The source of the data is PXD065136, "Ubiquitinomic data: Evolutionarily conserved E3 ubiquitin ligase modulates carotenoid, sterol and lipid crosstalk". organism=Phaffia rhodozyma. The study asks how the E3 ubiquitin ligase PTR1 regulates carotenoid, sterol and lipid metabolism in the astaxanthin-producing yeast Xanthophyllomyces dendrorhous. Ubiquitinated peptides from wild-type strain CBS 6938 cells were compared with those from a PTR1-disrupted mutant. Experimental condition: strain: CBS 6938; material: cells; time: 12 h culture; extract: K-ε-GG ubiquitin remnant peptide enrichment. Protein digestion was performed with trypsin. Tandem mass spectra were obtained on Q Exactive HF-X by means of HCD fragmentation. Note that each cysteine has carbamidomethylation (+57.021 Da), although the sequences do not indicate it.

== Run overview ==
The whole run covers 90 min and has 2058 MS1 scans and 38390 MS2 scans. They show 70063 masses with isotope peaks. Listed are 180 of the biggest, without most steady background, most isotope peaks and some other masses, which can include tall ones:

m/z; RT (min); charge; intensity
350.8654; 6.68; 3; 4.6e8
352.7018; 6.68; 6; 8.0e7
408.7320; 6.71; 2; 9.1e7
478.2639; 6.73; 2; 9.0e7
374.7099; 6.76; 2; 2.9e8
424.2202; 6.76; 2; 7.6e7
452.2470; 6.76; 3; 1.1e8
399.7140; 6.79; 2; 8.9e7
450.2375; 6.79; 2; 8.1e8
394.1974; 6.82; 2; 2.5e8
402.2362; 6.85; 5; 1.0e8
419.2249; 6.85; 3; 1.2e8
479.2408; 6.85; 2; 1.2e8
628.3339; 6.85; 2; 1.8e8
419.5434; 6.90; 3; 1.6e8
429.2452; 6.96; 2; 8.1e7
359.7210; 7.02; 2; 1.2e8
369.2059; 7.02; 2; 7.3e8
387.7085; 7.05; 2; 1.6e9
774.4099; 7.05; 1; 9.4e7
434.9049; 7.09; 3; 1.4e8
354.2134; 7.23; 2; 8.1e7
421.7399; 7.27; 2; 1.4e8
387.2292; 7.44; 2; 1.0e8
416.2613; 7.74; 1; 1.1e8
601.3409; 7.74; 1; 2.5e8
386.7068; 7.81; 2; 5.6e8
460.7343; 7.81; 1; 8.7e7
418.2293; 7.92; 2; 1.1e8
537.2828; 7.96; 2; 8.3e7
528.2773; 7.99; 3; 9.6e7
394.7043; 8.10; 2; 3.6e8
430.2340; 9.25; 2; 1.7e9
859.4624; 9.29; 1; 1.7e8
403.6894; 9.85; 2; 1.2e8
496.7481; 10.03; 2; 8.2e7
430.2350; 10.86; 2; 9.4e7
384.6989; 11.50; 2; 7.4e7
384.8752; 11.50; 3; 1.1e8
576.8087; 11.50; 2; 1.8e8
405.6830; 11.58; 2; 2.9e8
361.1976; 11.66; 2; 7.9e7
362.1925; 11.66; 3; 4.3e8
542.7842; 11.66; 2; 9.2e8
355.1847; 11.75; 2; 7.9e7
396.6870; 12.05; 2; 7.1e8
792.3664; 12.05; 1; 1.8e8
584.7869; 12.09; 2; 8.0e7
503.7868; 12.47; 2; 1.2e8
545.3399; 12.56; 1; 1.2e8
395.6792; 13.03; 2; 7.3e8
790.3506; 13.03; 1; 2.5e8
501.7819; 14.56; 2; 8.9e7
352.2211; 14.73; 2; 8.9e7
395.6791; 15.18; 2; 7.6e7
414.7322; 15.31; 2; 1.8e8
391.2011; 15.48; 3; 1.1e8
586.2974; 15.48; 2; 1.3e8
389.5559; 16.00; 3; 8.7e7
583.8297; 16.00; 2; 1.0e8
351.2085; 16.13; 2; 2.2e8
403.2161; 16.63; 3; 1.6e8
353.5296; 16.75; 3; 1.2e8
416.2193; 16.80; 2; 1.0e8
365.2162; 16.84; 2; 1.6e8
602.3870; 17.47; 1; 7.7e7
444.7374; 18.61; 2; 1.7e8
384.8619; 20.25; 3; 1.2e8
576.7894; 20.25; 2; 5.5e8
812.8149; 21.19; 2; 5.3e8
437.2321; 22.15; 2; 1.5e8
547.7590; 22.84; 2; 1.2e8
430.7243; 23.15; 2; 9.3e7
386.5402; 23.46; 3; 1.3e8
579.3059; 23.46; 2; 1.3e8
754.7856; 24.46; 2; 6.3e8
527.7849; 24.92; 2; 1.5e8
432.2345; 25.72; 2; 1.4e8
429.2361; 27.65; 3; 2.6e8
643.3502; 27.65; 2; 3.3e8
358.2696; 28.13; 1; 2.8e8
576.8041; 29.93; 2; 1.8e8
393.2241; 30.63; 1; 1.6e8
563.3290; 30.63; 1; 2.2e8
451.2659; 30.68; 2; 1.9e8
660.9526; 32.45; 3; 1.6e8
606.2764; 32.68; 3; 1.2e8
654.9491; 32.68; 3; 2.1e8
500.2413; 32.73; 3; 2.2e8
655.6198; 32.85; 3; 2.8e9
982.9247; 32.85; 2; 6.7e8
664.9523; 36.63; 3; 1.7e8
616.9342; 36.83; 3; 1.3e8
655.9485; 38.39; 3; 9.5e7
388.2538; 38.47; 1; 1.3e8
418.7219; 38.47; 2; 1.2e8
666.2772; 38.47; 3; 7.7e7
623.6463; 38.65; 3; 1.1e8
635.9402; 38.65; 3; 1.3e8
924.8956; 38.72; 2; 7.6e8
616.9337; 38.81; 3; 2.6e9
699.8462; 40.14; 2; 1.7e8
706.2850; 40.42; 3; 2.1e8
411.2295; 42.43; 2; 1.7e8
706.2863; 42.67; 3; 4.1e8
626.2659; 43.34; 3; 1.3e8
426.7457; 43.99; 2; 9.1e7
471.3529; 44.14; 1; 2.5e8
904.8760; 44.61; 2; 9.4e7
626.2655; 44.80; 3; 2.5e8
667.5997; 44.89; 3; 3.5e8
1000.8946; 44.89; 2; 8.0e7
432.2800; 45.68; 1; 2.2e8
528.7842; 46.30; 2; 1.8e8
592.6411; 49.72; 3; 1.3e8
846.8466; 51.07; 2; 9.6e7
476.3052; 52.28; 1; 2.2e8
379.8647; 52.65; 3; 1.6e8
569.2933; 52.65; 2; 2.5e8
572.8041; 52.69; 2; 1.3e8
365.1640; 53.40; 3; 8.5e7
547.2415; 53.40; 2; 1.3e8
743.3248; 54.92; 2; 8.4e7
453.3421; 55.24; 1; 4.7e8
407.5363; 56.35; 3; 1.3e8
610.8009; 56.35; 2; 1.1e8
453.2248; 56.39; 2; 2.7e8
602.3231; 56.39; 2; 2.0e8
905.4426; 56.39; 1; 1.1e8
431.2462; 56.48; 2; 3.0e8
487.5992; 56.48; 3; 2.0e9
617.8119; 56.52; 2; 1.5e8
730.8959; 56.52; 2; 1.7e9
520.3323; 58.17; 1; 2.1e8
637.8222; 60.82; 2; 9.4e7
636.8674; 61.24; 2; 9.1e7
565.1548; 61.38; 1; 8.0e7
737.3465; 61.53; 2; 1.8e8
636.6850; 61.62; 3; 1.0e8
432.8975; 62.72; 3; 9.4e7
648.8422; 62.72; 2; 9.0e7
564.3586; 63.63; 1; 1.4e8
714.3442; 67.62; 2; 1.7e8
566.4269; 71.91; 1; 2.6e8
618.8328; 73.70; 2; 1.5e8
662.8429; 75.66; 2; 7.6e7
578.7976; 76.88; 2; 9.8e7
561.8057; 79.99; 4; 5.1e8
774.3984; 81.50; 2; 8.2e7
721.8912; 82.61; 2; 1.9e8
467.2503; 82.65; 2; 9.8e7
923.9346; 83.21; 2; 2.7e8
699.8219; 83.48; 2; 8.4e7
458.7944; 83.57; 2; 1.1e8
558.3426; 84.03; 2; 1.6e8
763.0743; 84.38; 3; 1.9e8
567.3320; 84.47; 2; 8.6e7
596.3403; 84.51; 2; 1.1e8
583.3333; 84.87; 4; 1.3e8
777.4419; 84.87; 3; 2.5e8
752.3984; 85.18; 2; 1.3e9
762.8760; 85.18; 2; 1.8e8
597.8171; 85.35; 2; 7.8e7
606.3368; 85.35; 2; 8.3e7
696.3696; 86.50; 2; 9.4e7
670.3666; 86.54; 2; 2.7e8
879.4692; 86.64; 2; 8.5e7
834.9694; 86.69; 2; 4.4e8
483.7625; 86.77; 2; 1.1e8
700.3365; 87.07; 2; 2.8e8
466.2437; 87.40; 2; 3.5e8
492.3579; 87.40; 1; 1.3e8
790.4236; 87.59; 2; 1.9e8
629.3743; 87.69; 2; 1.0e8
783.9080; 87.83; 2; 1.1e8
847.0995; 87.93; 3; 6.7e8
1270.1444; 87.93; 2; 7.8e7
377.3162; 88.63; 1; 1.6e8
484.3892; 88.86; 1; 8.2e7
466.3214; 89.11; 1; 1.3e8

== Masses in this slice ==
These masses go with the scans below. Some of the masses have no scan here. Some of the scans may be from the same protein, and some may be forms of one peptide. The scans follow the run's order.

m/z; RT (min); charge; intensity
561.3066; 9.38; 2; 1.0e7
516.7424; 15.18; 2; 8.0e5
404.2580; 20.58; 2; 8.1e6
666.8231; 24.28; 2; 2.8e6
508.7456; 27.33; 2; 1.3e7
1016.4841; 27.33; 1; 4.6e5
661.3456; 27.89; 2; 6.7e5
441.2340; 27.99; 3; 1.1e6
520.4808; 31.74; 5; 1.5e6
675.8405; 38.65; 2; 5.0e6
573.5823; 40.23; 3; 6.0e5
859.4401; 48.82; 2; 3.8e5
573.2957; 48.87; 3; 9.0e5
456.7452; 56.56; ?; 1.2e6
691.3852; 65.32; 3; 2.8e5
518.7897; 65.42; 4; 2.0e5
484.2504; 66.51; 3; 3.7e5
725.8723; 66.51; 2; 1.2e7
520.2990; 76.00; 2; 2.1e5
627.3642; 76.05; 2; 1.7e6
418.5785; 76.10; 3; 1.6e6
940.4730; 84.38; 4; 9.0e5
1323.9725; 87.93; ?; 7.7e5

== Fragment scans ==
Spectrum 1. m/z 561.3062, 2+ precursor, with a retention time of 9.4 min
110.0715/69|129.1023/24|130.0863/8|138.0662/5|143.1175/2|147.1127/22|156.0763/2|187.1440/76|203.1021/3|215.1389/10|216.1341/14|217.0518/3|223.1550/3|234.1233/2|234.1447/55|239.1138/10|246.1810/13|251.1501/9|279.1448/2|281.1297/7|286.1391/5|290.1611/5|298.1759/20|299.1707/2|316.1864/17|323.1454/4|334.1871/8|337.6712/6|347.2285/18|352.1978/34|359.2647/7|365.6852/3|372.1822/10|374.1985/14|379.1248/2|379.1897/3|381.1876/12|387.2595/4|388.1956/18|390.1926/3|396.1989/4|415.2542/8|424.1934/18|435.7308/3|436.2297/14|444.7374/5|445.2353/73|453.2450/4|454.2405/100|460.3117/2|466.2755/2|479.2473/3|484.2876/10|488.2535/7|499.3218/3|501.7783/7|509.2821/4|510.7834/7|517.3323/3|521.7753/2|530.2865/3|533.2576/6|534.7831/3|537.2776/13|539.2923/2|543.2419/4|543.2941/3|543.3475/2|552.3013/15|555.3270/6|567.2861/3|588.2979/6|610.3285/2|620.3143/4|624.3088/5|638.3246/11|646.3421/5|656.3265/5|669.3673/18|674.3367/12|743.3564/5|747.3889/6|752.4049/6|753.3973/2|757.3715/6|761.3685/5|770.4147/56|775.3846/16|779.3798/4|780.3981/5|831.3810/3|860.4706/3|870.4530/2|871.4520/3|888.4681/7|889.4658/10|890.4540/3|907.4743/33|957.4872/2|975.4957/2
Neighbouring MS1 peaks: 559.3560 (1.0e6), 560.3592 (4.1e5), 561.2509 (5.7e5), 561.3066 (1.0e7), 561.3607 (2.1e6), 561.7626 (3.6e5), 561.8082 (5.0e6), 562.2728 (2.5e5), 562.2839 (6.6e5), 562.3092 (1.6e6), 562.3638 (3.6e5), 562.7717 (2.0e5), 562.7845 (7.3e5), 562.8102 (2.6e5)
Call: TLHTNAHLSK
Match confidence: 0.99
Other contenders: nothing close
Assignments:
y8^2: 454.24
a2: 187.14
y8-18^2: 445.24
imm H: 110.07
y7: 770.41
y2: 234.14
b3: 352.20
y8: 907.47
y1-18: 129.10
y1: 147.11
y6: 669.37
y3: 347.23
b7^2: 388.20
internal HTNA: 424.19
b7: 775.38
prec-18^2: 552.30
internal NAHL: 436.23
y2-18: 216.13
b6: 638.32
internal HT: 239.11
b2: 215.14
y4: 484.29
y8-18: 889.47
internal LH: 251.15
y1-17: 130.09
b3-18: 334.19
y9^2: 510.78
b9^2: 488.25
y9-18^2: 501.78
b8: 888.47
y7-18: 752.40
a7: 747.39
y5: 555.33
b7-18: 757.37
b8^2: 444.74
b6-18: 620.31
b4: 453.25
internal NAH: 323.15
b9-18^2: 479.25
a8: 860.47
y8-17: 890.45
b7-18^2: 379.19
internal LH-28: 223.16
b8-18^2: 435.73
b5: 567.29
b8-18: 870.45
a5: 539.29
b9-18: 957.49
b9: 975.50
y4-18: 466.28
a6: 610.33

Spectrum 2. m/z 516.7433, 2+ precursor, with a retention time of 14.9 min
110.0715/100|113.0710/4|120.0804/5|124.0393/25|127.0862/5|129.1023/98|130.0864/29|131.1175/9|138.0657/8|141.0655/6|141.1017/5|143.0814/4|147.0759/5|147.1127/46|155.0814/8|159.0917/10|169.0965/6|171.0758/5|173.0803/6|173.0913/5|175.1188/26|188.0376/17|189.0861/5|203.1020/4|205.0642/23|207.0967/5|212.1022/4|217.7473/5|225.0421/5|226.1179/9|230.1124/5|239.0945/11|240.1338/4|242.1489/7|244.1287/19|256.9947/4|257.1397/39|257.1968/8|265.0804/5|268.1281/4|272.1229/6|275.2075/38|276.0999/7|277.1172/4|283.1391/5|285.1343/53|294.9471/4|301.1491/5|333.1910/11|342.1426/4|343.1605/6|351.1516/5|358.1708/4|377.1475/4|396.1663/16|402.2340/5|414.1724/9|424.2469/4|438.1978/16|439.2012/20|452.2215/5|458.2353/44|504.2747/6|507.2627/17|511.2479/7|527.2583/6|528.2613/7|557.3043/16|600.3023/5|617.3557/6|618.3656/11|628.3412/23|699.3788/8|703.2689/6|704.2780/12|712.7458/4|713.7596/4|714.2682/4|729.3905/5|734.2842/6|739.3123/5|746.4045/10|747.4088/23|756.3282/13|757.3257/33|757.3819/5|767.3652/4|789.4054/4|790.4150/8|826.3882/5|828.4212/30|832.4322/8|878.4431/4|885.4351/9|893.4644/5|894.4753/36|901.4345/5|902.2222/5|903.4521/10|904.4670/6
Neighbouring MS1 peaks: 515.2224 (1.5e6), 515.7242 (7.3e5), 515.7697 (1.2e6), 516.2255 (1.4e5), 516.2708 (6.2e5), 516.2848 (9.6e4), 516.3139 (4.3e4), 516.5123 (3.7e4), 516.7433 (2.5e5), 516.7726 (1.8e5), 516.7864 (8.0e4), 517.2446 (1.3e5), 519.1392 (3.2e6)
Call: GM[Oxidation]AEAVPADR
Match confidence: 0.90
Other contenders: nothing close
Assignments:
y4: 458.24
y8: 828.42
y1: 175.12
b2: 205.06
y6: 628.34
y5: 557.30
b6-64: 511.25
b3: 276.10
b2-64: 141.07
y7: 757.38
b3-64: 212.10
Likely also present: HFELGGDKK, 2+, precursor 515.77. Ions: y1 147.11, y2 275.21, b2 285.13, y5 504.27, b4 527.26, y7 746.40, b7 756.33

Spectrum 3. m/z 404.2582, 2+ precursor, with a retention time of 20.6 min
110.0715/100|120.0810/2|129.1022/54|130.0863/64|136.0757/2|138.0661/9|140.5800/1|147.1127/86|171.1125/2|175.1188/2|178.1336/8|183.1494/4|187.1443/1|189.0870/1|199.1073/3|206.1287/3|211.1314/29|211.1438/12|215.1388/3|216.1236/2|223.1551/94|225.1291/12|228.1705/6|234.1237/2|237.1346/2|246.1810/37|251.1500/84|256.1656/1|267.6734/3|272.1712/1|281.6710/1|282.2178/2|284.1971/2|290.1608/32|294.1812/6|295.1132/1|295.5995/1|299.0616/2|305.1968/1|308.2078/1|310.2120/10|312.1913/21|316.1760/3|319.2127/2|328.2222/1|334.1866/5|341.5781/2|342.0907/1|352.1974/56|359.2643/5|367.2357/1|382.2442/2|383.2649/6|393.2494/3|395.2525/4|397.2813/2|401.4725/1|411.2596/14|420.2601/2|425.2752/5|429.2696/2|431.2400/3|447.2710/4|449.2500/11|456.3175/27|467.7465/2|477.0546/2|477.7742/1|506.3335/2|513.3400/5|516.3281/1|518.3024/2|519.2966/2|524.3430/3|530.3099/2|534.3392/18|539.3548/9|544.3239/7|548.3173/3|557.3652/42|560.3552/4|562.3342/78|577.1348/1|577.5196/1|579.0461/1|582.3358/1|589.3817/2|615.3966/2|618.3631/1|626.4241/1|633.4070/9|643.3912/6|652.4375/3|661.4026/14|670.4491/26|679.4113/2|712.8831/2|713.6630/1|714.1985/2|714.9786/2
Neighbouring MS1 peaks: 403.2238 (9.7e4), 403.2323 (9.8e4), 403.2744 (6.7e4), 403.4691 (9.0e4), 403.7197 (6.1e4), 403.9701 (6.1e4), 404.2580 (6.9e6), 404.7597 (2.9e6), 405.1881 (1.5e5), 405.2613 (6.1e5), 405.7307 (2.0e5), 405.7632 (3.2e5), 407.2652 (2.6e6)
Call: HITPLVK
Match confidence: 0.99
Other contenders: nothing close
Assignments:
imm H: 110.07
a2: 223.16
y1: 147.11
b2: 251.15
b5: 562.33
y1-17: 130.09
b3: 352.20
y1-18: 129.10
y5: 557.37
y2: 246.18
y4: 456.32
y6: 670.45
internal ITP: 312.19
a5: 534.34
internal TPLV: 411.26
b6: 661.40
internal PL: 211.14
b4^2: 225.13
b4: 449.25
internal PLV: 310.21
y5-18: 539.35
a6: 633.41
b5-18: 544.32
y2-18: 228.17
b6-18: 643.39
internal ITP-18: 294.18
b3-18: 334.19
y3: 359.26
internal ITPL: 425.28
prec-18^2: 395.25
internal PL-28: 183.15
internal TP: 199.11
internal IT: 215.14
b4-18: 431.24
y6-18: 652.44
internal TP-28: 171.11
b4-18^2: 216.12
b5^2: 281.67
internal IT-28: 187.14

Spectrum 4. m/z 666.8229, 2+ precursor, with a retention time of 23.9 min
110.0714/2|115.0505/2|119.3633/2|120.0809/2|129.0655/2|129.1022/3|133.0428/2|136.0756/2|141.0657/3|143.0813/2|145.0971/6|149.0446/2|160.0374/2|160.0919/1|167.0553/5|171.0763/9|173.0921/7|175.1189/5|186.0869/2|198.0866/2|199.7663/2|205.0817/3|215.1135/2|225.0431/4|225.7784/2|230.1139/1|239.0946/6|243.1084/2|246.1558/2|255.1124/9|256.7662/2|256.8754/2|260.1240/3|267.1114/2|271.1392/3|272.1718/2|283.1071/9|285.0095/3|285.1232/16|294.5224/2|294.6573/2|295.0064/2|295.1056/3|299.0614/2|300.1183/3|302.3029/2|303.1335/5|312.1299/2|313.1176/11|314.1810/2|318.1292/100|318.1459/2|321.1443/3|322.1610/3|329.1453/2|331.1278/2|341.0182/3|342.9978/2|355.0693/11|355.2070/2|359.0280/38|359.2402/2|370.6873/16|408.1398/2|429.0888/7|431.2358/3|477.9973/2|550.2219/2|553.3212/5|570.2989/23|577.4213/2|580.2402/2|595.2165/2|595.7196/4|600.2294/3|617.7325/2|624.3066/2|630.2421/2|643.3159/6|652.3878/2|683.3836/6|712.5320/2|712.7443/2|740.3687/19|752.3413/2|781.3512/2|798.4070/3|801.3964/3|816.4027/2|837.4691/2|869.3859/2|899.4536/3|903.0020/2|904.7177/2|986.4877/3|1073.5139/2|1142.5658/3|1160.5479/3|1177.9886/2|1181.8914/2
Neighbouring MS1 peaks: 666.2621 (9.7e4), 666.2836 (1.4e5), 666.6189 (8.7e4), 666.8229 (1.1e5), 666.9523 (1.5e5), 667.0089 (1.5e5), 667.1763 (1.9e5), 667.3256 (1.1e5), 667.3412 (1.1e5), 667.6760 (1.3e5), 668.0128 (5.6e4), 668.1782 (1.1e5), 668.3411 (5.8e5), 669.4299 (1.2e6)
Call: TASSSTDIPSNPR
Match confidence: 0.90
Other contenders: nothing close
Assignments:
y5: 570.30
b2: 173.09
y6: 683.38
a2: 145.10
y1: 175.12
y11: 1160.55
y9: 986.49
y8: 899.45
y7: 798.41
b3: 260.12
y10: 1073.51
b4-18: 329.15
y2: 272.17

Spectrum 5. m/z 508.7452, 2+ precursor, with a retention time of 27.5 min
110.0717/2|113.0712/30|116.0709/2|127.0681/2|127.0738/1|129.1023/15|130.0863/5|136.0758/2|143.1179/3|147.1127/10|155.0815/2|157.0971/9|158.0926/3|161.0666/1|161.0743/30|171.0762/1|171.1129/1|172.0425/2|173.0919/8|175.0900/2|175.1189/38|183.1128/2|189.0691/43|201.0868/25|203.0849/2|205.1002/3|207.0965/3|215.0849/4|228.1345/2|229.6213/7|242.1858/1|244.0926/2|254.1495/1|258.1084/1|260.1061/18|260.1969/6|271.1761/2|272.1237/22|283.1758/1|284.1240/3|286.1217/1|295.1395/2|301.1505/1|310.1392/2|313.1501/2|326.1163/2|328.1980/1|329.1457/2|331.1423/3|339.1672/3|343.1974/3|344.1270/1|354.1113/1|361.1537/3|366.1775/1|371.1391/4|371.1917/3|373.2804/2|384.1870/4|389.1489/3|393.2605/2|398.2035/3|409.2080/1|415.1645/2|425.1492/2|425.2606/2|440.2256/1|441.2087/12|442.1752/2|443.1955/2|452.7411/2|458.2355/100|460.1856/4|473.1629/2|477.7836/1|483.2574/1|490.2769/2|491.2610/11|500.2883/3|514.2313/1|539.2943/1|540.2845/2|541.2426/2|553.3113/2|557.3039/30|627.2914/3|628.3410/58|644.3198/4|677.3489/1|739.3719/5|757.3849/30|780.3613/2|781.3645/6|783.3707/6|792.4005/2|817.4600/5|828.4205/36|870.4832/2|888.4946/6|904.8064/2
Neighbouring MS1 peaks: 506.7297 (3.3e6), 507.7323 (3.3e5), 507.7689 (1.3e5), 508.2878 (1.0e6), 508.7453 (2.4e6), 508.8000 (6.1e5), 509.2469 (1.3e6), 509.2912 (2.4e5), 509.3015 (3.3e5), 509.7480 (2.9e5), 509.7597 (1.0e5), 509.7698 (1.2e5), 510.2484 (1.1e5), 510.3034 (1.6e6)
Compared with scan 2, the neutral mass is about 16.00 Da lighter. Recurring here: scan 2's y1, y4, y5, y6, y7 and y8. Moved by the same mass: scan 2's b2 to 189.07, b3 to 260.11.
Call: GMAEAVPADR
Match confidence: 0.99
Other contenders: nothing close
Assignments:
y4: 458.24
y6: 628.34
b2: 189.07
y1: 175.12
y8: 828.42
y7: 757.38
y5: 557.30
a2: 161.07
internal AE: 201.09
internal AEA: 272.12
b3: 260.11
y4-17: 441.21
internal AE-28: 173.09
y7-18: 739.37
b5: 460.19
b4-18: 371.14
y1-17: 158.09
b4: 389.15
a4: 361.15
internal PAD: 284.12
internal AEAV: 371.19
internal AV-28: 143.12
internal MA: 203.08
b6-18: 541.24
internal MA-28: 175.09
b5-18: 442.18
internal AV: 171.11
y5-18: 539.29
y4-18: 440.23

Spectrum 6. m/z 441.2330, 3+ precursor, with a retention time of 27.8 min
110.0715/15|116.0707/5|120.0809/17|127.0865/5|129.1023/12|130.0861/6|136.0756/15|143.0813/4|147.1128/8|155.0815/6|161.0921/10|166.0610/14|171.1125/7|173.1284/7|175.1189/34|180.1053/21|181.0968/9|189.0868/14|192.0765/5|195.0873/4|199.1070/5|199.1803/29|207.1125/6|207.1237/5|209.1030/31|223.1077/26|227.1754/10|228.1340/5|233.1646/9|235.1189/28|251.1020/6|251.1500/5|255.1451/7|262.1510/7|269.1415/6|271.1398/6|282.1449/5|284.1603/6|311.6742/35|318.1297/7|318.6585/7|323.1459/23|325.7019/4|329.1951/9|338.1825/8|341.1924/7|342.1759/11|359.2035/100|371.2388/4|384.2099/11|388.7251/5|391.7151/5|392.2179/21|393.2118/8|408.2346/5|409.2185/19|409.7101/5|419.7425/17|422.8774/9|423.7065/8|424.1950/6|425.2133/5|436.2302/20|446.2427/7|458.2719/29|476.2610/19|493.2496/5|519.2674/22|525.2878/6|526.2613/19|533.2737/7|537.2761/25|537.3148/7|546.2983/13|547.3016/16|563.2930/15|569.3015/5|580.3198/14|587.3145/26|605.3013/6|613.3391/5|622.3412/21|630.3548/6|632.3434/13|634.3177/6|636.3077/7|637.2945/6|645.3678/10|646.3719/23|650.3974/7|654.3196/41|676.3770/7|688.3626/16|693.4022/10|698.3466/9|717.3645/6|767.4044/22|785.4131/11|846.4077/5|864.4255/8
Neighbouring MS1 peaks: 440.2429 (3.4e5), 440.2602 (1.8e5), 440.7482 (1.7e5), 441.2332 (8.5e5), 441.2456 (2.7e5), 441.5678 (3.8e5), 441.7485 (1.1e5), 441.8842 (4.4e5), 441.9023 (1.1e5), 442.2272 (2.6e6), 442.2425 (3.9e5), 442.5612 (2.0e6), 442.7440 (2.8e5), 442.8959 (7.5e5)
Call: AHNITPTEVPSR
Match confidence: 0.99
Other contenders: nothing close
Assignments:
y3: 359.20
y1: 175.12
b2: 209.10
y4: 458.27
y5: 587.31
b5: 537.28
b3: 323.15
y7-18: 767.40
b5-18: 519.27
y3^2: 180.11
b4: 436.23
y6: 688.36
imm H: 110.07
y7: 785.41
y7-18^2: 384.21
y3-17: 342.18
b8: 864.43
y7^2: 393.21
b8-18^2: 423.71
y2: 262.15
y3-18: 341.19
internal VPS: 284.16
b5^2: 269.14
b7-18: 717.36
a4: 408.23
y5-18: 569.30
b8-18: 846.41

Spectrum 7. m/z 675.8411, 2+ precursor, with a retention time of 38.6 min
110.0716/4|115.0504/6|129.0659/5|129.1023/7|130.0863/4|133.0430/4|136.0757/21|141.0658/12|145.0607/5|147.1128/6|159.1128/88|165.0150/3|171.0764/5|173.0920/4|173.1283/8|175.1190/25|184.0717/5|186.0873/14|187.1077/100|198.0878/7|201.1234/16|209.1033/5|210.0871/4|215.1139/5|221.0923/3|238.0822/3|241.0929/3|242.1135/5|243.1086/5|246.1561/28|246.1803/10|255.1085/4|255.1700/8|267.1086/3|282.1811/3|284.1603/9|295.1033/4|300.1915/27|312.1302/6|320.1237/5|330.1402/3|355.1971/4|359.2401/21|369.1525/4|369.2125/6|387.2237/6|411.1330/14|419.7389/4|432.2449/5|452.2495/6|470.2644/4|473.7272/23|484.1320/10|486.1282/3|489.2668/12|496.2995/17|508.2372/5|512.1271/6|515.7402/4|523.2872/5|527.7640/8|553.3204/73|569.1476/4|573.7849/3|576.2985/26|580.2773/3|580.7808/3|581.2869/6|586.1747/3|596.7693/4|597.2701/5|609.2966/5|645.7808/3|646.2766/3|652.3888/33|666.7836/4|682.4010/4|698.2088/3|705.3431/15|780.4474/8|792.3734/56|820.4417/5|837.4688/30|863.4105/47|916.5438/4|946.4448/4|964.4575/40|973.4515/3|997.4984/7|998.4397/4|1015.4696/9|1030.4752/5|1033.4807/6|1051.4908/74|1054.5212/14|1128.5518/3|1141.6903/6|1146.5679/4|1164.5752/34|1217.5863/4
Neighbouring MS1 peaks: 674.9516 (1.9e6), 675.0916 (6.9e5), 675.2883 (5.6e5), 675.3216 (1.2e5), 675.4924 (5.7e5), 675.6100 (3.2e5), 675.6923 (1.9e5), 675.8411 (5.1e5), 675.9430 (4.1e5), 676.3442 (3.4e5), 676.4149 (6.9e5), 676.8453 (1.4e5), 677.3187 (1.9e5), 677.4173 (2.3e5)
Call: SVLSTASESGGEVK
Match confidence: 0.99
Other contenders: nothing close
Assignments:
b2: 187.11
a2: 159.11
y11: 1051.49
y8: 792.37
y9: 863.41
y10: 964.46
y12: 1164.58
b3: 300.19
y6: 576.30
y10-18^2: 473.73
internal LS: 201.12
y7: 705.34
y5: 489.27
y2: 246.18
internal LS-28: 173.13
y1-18: 129.10
y1: 147.11
b4-18: 369.21
b4: 387.22
y11-18: 1033.48
internal GG: 115.05
y4: 432.24
internal SG: 145.06
internal TA: 173.09
b5-18: 470.26
y12-18: 1146.57
y1-17: 130.09
y10-18: 946.44
y12-18^2: 573.78
b3-18: 282.18

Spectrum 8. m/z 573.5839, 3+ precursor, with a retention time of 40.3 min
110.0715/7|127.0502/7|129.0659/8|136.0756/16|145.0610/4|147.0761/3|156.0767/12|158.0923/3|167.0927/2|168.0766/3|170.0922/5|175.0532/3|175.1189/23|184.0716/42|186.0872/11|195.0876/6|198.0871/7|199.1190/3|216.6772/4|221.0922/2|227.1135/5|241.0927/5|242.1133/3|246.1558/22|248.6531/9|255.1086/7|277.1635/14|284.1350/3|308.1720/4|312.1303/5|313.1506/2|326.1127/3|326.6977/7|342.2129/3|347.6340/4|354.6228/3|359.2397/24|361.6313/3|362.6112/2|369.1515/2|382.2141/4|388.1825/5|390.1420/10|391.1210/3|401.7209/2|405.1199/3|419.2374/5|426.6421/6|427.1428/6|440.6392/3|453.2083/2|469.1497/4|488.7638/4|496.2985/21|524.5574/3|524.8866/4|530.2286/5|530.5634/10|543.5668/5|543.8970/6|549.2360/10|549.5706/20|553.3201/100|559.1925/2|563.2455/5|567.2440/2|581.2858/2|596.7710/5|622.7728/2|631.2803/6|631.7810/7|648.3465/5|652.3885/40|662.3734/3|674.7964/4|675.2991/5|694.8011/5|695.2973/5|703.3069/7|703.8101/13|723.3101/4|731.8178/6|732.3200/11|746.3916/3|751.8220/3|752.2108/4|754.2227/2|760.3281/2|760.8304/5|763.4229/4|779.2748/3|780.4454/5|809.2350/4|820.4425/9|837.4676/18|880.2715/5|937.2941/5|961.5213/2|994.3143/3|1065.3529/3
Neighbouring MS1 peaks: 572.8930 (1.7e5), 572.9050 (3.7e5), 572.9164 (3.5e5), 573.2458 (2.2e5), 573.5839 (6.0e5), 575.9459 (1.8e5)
Call: unassigned

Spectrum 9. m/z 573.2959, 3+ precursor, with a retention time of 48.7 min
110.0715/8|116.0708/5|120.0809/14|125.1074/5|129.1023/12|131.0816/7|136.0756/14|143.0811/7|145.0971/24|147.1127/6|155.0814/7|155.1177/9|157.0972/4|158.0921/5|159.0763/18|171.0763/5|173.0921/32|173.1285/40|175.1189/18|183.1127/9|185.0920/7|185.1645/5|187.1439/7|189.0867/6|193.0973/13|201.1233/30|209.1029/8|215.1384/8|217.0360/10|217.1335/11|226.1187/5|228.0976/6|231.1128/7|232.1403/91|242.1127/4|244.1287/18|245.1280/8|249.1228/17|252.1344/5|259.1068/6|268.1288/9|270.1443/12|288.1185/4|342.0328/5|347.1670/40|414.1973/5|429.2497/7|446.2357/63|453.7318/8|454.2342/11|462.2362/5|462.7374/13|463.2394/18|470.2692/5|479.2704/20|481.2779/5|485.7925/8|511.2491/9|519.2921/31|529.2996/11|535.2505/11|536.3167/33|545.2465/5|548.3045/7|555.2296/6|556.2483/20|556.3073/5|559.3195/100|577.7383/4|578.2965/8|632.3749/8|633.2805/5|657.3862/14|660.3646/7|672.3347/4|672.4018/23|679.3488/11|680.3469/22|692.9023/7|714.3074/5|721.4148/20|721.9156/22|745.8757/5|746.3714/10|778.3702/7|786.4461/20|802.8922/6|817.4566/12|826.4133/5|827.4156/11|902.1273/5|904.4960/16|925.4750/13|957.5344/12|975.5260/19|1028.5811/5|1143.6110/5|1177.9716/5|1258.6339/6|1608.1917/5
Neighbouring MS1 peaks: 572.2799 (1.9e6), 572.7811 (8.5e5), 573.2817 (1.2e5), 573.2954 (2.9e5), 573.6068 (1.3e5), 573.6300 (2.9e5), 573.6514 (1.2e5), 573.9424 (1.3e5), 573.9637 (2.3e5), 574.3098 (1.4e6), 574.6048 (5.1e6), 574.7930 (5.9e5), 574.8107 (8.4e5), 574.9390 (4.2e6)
Call: LSSATDDK[GG]NILVDGR
Match confidence: 0.99
Other contenders: nothing close
Assignments:
y5: 559.32
y2: 232.14
y4: 446.24
a2: 173.13
y3: 347.17
b2: 201.12
y6: 672.40
y11^2: 680.35
y7: 786.45
y1: 175.12
b3-18: 270.14
b2-18: 183.11
y10: 1258.63
y14^2: 802.89
y1-17: 158.09
y8: 1028.58
y9: 1143.61
internal K[GG]NI: 470.27
internal ATD: 288.12

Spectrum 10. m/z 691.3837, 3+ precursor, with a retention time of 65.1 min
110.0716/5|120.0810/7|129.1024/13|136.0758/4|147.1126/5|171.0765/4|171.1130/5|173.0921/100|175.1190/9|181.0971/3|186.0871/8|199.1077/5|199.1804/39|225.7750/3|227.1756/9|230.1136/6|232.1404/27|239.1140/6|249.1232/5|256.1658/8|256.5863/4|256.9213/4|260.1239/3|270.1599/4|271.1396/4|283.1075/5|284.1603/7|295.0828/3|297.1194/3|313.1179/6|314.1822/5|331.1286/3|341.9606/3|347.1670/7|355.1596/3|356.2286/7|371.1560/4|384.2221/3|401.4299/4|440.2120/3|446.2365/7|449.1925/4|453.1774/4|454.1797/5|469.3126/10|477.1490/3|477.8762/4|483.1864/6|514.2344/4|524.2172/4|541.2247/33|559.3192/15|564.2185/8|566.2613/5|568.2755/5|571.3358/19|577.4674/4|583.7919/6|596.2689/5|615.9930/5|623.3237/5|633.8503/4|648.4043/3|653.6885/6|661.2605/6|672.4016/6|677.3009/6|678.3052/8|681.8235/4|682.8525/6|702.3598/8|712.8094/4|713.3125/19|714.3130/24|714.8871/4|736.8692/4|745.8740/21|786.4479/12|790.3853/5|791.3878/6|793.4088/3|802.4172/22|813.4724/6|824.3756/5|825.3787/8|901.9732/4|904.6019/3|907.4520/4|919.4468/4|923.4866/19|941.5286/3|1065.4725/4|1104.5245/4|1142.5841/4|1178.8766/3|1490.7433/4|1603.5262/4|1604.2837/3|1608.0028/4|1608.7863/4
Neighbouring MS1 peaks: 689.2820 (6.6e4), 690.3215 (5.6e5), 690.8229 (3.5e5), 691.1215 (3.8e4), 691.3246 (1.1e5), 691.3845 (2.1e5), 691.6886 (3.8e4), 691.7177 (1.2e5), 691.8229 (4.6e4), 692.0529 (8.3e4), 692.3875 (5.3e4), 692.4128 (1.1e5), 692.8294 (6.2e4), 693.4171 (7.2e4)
Against scan 9, this peptide measures about 354.26 Da heavier. Recurring here: scan 9's y1, y2, y3, y4, y5, y6 and y7.
Call: LIK[GG]LSSATDDKNILVDGR
Match confidence: 0.99
Other contenders: nothing close
Assignments:
a2: 199.18
y2: 232.14
y15^2: 802.42
y14^2: 745.87
y16^2: 923.49
y5: 559.32
y7: 786.45
b3: 469.31
b2: 227.18
y1: 175.12
y13^2: 702.36
y4: 446.24
y3: 347.17
internal KNI: 356.23
y6: 672.40
y17^3: 653.69
y16^3: 615.99
y11^2: 623.32
y14-18^2: 736.87
y14: 1490.74
internal SAT: 260.12
y15-18^2: 793.41
Likely also present: EFGQQLLDNCR, 2+, precursor 690.32. Ions: y3 449.19, y4 564.22, y5 677.30, y6 790.39

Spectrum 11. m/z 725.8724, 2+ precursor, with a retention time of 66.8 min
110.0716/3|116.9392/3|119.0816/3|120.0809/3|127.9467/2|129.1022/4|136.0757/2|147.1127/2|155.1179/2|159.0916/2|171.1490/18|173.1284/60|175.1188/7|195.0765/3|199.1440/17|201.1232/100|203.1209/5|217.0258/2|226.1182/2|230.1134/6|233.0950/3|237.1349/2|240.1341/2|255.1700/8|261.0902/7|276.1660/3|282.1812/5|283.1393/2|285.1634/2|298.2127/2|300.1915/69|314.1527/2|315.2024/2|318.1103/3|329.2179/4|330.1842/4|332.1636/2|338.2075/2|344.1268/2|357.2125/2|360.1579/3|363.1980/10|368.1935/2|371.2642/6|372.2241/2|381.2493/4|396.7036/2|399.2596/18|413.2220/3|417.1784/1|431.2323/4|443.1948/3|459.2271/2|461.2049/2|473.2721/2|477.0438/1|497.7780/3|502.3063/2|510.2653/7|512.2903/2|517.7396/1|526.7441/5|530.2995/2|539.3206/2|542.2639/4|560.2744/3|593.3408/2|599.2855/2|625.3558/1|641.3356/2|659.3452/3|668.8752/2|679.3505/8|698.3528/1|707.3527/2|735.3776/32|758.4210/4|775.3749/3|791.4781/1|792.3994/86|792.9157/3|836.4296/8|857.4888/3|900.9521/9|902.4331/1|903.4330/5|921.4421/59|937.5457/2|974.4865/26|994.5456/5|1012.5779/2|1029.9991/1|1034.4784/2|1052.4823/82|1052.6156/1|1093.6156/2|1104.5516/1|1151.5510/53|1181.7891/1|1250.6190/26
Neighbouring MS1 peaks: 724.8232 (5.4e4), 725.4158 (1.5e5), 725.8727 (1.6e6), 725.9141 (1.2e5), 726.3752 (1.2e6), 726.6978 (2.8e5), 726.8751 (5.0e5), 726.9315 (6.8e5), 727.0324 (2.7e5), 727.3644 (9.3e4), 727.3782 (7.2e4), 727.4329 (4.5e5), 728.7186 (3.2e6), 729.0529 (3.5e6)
Call: TVVVMEGPQFSTR
Match confidence: 0.99
Other contenders: nothing close
Assignments:
b2: 201.12
y7: 792.40
y9: 1052.48
b3: 300.19
a2: 173.13
y8: 921.44
y10: 1151.55
y6: 735.38
y11: 1250.62
internal VV-28: 171.15
b4: 399.26
internal VV: 199.14
y3: 363.20
y1: 175.12
y4: 510.27
internal ME: 261.09
a4: 371.26
b3-18: 282.18
y8-18: 903.43
y9^2: 526.74
b4-18: 381.25
internal VVM: 330.18
internal VME: 360.16
b6: 659.35
y2: 276.17
internal MEG: 318.11
y7-17: 775.37
internal ME-28: 233.10
imm F: 120.08
b5-18: 512.29
internal PQ: 226.12
internal VVME: 459.23
b5: 530.30
y6^2: 368.19
y7^2: 396.70
internal GPQ: 283.14
b6-18: 641.34
a5: 502.31
internal VVV: 298.21
y9-18: 1034.48
internal VMEG: 417.18
b7-18: 698.35
y9-18^2: 517.74

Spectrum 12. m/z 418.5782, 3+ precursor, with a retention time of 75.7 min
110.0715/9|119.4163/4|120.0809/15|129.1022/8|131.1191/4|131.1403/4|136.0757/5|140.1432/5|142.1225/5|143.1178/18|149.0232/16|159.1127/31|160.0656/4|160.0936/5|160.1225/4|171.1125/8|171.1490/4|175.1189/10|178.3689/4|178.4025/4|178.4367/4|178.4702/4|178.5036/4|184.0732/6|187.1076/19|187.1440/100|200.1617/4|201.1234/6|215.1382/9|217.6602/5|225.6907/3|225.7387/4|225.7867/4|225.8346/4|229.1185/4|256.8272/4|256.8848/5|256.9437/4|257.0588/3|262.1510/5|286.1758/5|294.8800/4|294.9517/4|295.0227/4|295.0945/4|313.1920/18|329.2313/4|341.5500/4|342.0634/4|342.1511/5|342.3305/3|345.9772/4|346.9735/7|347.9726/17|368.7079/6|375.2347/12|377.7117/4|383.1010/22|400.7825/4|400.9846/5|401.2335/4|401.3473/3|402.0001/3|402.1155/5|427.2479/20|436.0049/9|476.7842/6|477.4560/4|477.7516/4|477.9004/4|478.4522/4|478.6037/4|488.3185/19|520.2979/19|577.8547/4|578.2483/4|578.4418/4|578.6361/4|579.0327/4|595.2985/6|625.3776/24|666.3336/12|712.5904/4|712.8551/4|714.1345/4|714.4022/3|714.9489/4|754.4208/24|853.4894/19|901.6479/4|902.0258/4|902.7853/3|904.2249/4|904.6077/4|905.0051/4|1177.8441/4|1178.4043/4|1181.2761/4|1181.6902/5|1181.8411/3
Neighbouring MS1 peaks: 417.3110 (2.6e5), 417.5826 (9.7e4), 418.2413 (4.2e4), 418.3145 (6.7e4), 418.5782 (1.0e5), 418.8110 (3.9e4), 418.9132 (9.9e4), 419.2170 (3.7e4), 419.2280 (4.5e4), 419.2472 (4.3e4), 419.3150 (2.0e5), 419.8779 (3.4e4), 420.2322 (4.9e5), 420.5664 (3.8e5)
Call: TLSVVEHLISR
Match confidence: 0.99
Other contenders: nothing close
Assignments:
a2: 187.14
y5: 625.38
y6: 754.42
y7^2: 427.25
y4: 488.32
y7: 853.49
y9^2: 520.30
y5^2: 313.19
y3: 375.23
y1: 175.12
b2: 215.14
imm H: 110.07
y6-18^2: 368.71
y8^2: 476.78
y2: 262.15
internal SVV: 286.18
y6^2: 377.71

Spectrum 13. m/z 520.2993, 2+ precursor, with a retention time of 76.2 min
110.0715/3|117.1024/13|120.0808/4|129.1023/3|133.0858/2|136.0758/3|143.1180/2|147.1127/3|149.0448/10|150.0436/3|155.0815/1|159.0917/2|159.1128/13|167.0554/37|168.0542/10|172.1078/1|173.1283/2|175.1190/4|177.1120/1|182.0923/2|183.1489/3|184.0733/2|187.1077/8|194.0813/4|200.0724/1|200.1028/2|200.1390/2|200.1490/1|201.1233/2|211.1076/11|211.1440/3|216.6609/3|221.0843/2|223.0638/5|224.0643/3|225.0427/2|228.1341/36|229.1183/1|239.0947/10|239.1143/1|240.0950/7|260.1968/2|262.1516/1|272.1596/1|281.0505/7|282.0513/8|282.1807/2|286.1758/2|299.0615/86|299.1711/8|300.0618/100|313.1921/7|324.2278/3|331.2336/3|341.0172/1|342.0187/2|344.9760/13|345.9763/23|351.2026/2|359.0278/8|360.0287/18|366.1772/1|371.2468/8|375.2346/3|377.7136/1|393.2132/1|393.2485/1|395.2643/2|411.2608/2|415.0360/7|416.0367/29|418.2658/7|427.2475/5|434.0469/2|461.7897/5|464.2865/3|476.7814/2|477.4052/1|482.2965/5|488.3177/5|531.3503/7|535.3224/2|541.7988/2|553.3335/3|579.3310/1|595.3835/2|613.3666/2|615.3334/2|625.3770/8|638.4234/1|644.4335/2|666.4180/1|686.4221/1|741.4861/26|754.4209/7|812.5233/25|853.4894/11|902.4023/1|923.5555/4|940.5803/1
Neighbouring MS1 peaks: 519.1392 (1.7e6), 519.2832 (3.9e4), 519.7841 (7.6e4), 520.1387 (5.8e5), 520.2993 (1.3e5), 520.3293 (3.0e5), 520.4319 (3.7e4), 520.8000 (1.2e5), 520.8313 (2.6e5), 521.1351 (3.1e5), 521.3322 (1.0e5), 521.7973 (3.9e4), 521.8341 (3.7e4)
Relative to scan 12, this peptide measures about 214.13 Da lighter. Shared peaks include that scan's y4, y5, y5^2, y6, y6^2, y7, y7^2 and y8^2.
Call: SVVEHLISR
Match confidence: 0.90
Other contenders: nothing close
Assignments:
a2: 159.11
y7: 853.49
y5: 625.38
b2: 187.11
y6: 754.42
y5^2: 313.19
y7^2: 427.25
y4: 488.32
y1: 175.12
y3: 375.23
imm H: 110.07
b3: 286.18
y8^2: 476.78
y2: 262.15
y6^2: 377.71

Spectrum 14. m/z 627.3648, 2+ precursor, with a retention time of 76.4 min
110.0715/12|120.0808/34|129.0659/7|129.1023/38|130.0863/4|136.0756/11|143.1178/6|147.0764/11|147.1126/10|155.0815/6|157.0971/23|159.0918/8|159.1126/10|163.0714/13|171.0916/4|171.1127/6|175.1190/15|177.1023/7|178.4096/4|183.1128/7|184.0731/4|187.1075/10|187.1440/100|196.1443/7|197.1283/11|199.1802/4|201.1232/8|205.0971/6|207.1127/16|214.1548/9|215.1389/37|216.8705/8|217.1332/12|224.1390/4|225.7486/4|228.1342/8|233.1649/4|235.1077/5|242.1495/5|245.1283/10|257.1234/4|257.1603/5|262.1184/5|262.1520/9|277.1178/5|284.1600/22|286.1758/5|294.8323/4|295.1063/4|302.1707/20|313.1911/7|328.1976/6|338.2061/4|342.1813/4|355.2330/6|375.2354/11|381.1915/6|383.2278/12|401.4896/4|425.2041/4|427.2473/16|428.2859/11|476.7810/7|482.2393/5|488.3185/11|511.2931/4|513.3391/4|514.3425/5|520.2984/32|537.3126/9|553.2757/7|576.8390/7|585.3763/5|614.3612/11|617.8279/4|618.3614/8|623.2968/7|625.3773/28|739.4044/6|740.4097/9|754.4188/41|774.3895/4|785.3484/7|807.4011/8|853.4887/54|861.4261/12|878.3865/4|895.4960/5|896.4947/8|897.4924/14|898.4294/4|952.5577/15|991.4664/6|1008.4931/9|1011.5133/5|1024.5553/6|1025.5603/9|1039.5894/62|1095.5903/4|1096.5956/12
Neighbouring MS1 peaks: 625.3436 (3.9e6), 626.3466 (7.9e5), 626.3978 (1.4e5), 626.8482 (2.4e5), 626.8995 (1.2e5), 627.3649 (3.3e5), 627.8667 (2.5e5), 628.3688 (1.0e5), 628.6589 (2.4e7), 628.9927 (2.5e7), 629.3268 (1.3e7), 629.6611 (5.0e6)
The same neutral mass as scan 12, at another charge. The peaks in common include scan 12's y4, y5, y5^2, y6, y7, y7^2, y8^2 and y9^2.
Call: TLSVVEHLISR
Match confidence: 0.99
Other contenders: nothing close
Assignments:
a2: 187.14
y9: 1039.59
y7: 853.49
y6: 754.42
b2: 215.14
y9^2: 520.30
y5: 625.38
b3-18: 284.16
b3: 302.17
y7^2: 427.25
y8: 952.56
y1: 175.12
b4-18: 383.23
imm H: 110.07
b2-18: 197.13
y3: 375.24
y4: 488.32
internal SV: 187.11
internal SV-28: 159.11
y2: 262.15
prec-18^2: 618.36
internal LS: 201.12
y10^2: 576.84
internal LS-18: 183.11
y5^2: 313.19
y8^2: 476.78
internal SVV: 286.18
y9-18^2: 511.29

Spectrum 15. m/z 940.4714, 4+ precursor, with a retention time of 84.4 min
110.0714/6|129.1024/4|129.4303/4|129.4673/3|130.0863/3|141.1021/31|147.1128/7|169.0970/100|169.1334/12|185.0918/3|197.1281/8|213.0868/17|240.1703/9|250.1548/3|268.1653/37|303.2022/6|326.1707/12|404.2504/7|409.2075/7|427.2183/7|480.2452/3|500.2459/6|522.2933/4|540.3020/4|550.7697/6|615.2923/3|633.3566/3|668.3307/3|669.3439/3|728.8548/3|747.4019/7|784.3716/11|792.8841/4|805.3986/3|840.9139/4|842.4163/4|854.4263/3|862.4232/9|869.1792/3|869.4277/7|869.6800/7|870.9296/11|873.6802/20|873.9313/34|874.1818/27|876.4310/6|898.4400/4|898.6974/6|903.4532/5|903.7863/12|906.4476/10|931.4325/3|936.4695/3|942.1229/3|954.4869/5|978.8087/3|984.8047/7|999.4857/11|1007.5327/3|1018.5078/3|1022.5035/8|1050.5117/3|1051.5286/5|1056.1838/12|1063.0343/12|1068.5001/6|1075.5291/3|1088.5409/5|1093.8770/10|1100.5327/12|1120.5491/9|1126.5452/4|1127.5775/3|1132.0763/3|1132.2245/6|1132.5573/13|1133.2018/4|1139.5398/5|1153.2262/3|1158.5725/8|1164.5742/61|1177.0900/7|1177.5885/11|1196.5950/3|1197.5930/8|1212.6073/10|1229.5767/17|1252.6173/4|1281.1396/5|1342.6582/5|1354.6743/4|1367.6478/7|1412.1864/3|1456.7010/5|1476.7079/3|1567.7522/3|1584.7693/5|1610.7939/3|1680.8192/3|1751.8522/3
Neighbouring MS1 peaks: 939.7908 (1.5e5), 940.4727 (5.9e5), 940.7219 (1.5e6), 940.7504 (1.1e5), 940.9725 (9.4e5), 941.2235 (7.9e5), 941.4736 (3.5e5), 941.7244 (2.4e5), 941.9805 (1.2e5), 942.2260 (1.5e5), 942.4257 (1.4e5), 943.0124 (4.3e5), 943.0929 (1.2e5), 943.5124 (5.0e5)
Call: APVPDLTLEDFHALDK[GG]AAGVQNIETHDNTQTGVK
Match confidence: 0.99
Other contenders: nothing close
Assignments:
b2: 169.10
y31^3: 1164.57
b3: 268.17
y31^4+i: 873.93
a2: 141.10
y31^4+2i: 874.18
y31^4: 873.68
y11: 1229.58
internal PD: 213.09
y30^3+i: 1132.56
internal PDL: 326.17
internal PV-28: 169.13
y10: 1100.53
y28^3: 1056.18
y24^3+i: 903.79
y19^2: 1063.03
y14-17^2: 784.37
y16^2: 870.93
y21^2+i: 1177.59
y9: 999.49
y17^2: 906.45
y22^2: 1212.61
y29^3: 1093.88
y20^2: 1120.55
a3: 240.17
y8: 862.42
y32^3: 1197.59
internal PV: 197.13
y27^3: 1022.50
y26^3: 984.80
y7: 747.40
internal PDLT: 427.22
y4: 404.25
y1: 147.11
internal PVPD: 409.21
y21^2: 1177.09
y9^2: 500.25
y3: 303.20
y10^2: 550.77
imm H: 110.07
y30^3: 1132.22
y24^3: 903.45
y23^2: 1281.14
y13: 1456.70
b10: 1051.53
y12: 1342.66
y14: 1584.77
y14^2: 792.88
y15^2: 842.42
y1-18: 129.10
internal PDLTL: 540.30
internal PVPDL: 522.29
y24^2: 1354.67
y23^3: 854.43
y13^2: 728.85
y26^2: 1476.71
internal PDLTLE: 669.34
b12^2: 668.33
b5: 480.25
internal PD-28: 185.09
y1-17: 130.09
y25^2: 1412.19
b3-18: 250.15
y11^2: 615.29
y6: 633.36

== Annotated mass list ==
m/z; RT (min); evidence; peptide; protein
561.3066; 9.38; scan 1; TLHTNAHLSK; S-methyl-5'-thioadenosine phosphorylase (A0A0F7SW25)
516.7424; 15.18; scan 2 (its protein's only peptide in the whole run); GM[Oxidation]AEAVPADR; THUMP domain-containing proteins (A0A0F7SRN9) (rests on one peptide)
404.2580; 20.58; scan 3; HITPLVK; S-methyl-5'-thioadenosine phosphorylase (A0A0F7SW25)
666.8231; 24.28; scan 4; TASSSTDIPSNPR; Prefoldin subunit 3 (A0A0F7ST47)
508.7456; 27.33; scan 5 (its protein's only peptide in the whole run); GMAEAVPADR; THUMP domain-containing proteins (A0A0F7SRN9) (rests on one peptide)
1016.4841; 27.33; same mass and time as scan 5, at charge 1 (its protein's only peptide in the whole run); GMAEAVPADR; THUMP domain-containing proteins (A0A0F7SRN9) (rests on one peptide)
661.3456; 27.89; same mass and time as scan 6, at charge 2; AHNITPTEVPSR; S-methyl-5'-thioadenosine phosphorylase (A0A0F7SW25)
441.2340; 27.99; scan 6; AHNITPTEVPSR; S-methyl-5'-thioadenosine phosphorylase (A0A0F7SW25)
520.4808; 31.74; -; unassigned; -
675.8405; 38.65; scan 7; SVLSTASESGGEVK; S-methyl-5'-thioadenosine phosphorylase (A0A0F7SW25)
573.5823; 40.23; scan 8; unassigned; -
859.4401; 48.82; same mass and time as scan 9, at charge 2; LSSATDDK[GG]NILVDGR; Mfs general substrate transporter (A0A0F7SVE4)
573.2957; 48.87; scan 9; LSSATDDK[GG]NILVDGR; Mfs general substrate transporter (A0A0F7SVE4)
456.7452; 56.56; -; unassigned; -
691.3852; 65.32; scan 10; LIK[GG]LSSATDDKNILVDGR; Mfs general substrate transporter (A0A0F7SVE4)
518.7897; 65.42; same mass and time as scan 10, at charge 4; LIK[GG]LSSATDDKNILVDGR; Mfs general substrate transporter (A0A0F7SVE4)
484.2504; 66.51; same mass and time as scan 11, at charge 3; TVVVMEGPQFSTR; S-methyl-5'-thioadenosine phosphorylase (A0A0F7SW25)
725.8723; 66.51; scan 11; TVVVMEGPQFSTR; S-methyl-5'-thioadenosine phosphorylase (A0A0F7SW25)
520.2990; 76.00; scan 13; SVVEHLISR; Prefoldin subunit 3 (A0A0F7ST47)
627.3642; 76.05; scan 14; TLSVVEHLISR; Prefoldin subunit 3 (A0A0F7ST47)
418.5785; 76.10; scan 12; TLSVVEHLISR; Prefoldin subunit 3 (A0A0F7ST47)
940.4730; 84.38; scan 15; APVPDLTLEDFHALDK[GG]AAGVQNIETHDNTQTGVK; Mfs general substrate transporter (A0A0F7SVE4)
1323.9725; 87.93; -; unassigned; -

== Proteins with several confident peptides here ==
- Scans 1, 3, 6, 7 and 11: 5 peptides of S-methyl-5'-thioadenosine phosphorylase (A0A0F7SW25, Phaffia rhodozyma). These scans cover residues 70-81, 154-174, 180-192 and 251-260 of its 316 residues.
- Scans 4, 12, 13 and 14: 3 peptides of Prefoldin subunit 3 (A0A0F7ST47, Phaffia rhodozyma). These scans cover residues 6-18 and 78-88 of its 221 residues.
- Scans 9, 10 and 15: 3 peptides of Mfs general substrate transporter (A0A0F7SVE4, Phaffia rhodozyma). These scans cover residues 34-51 and 341-374 of its 587 residues.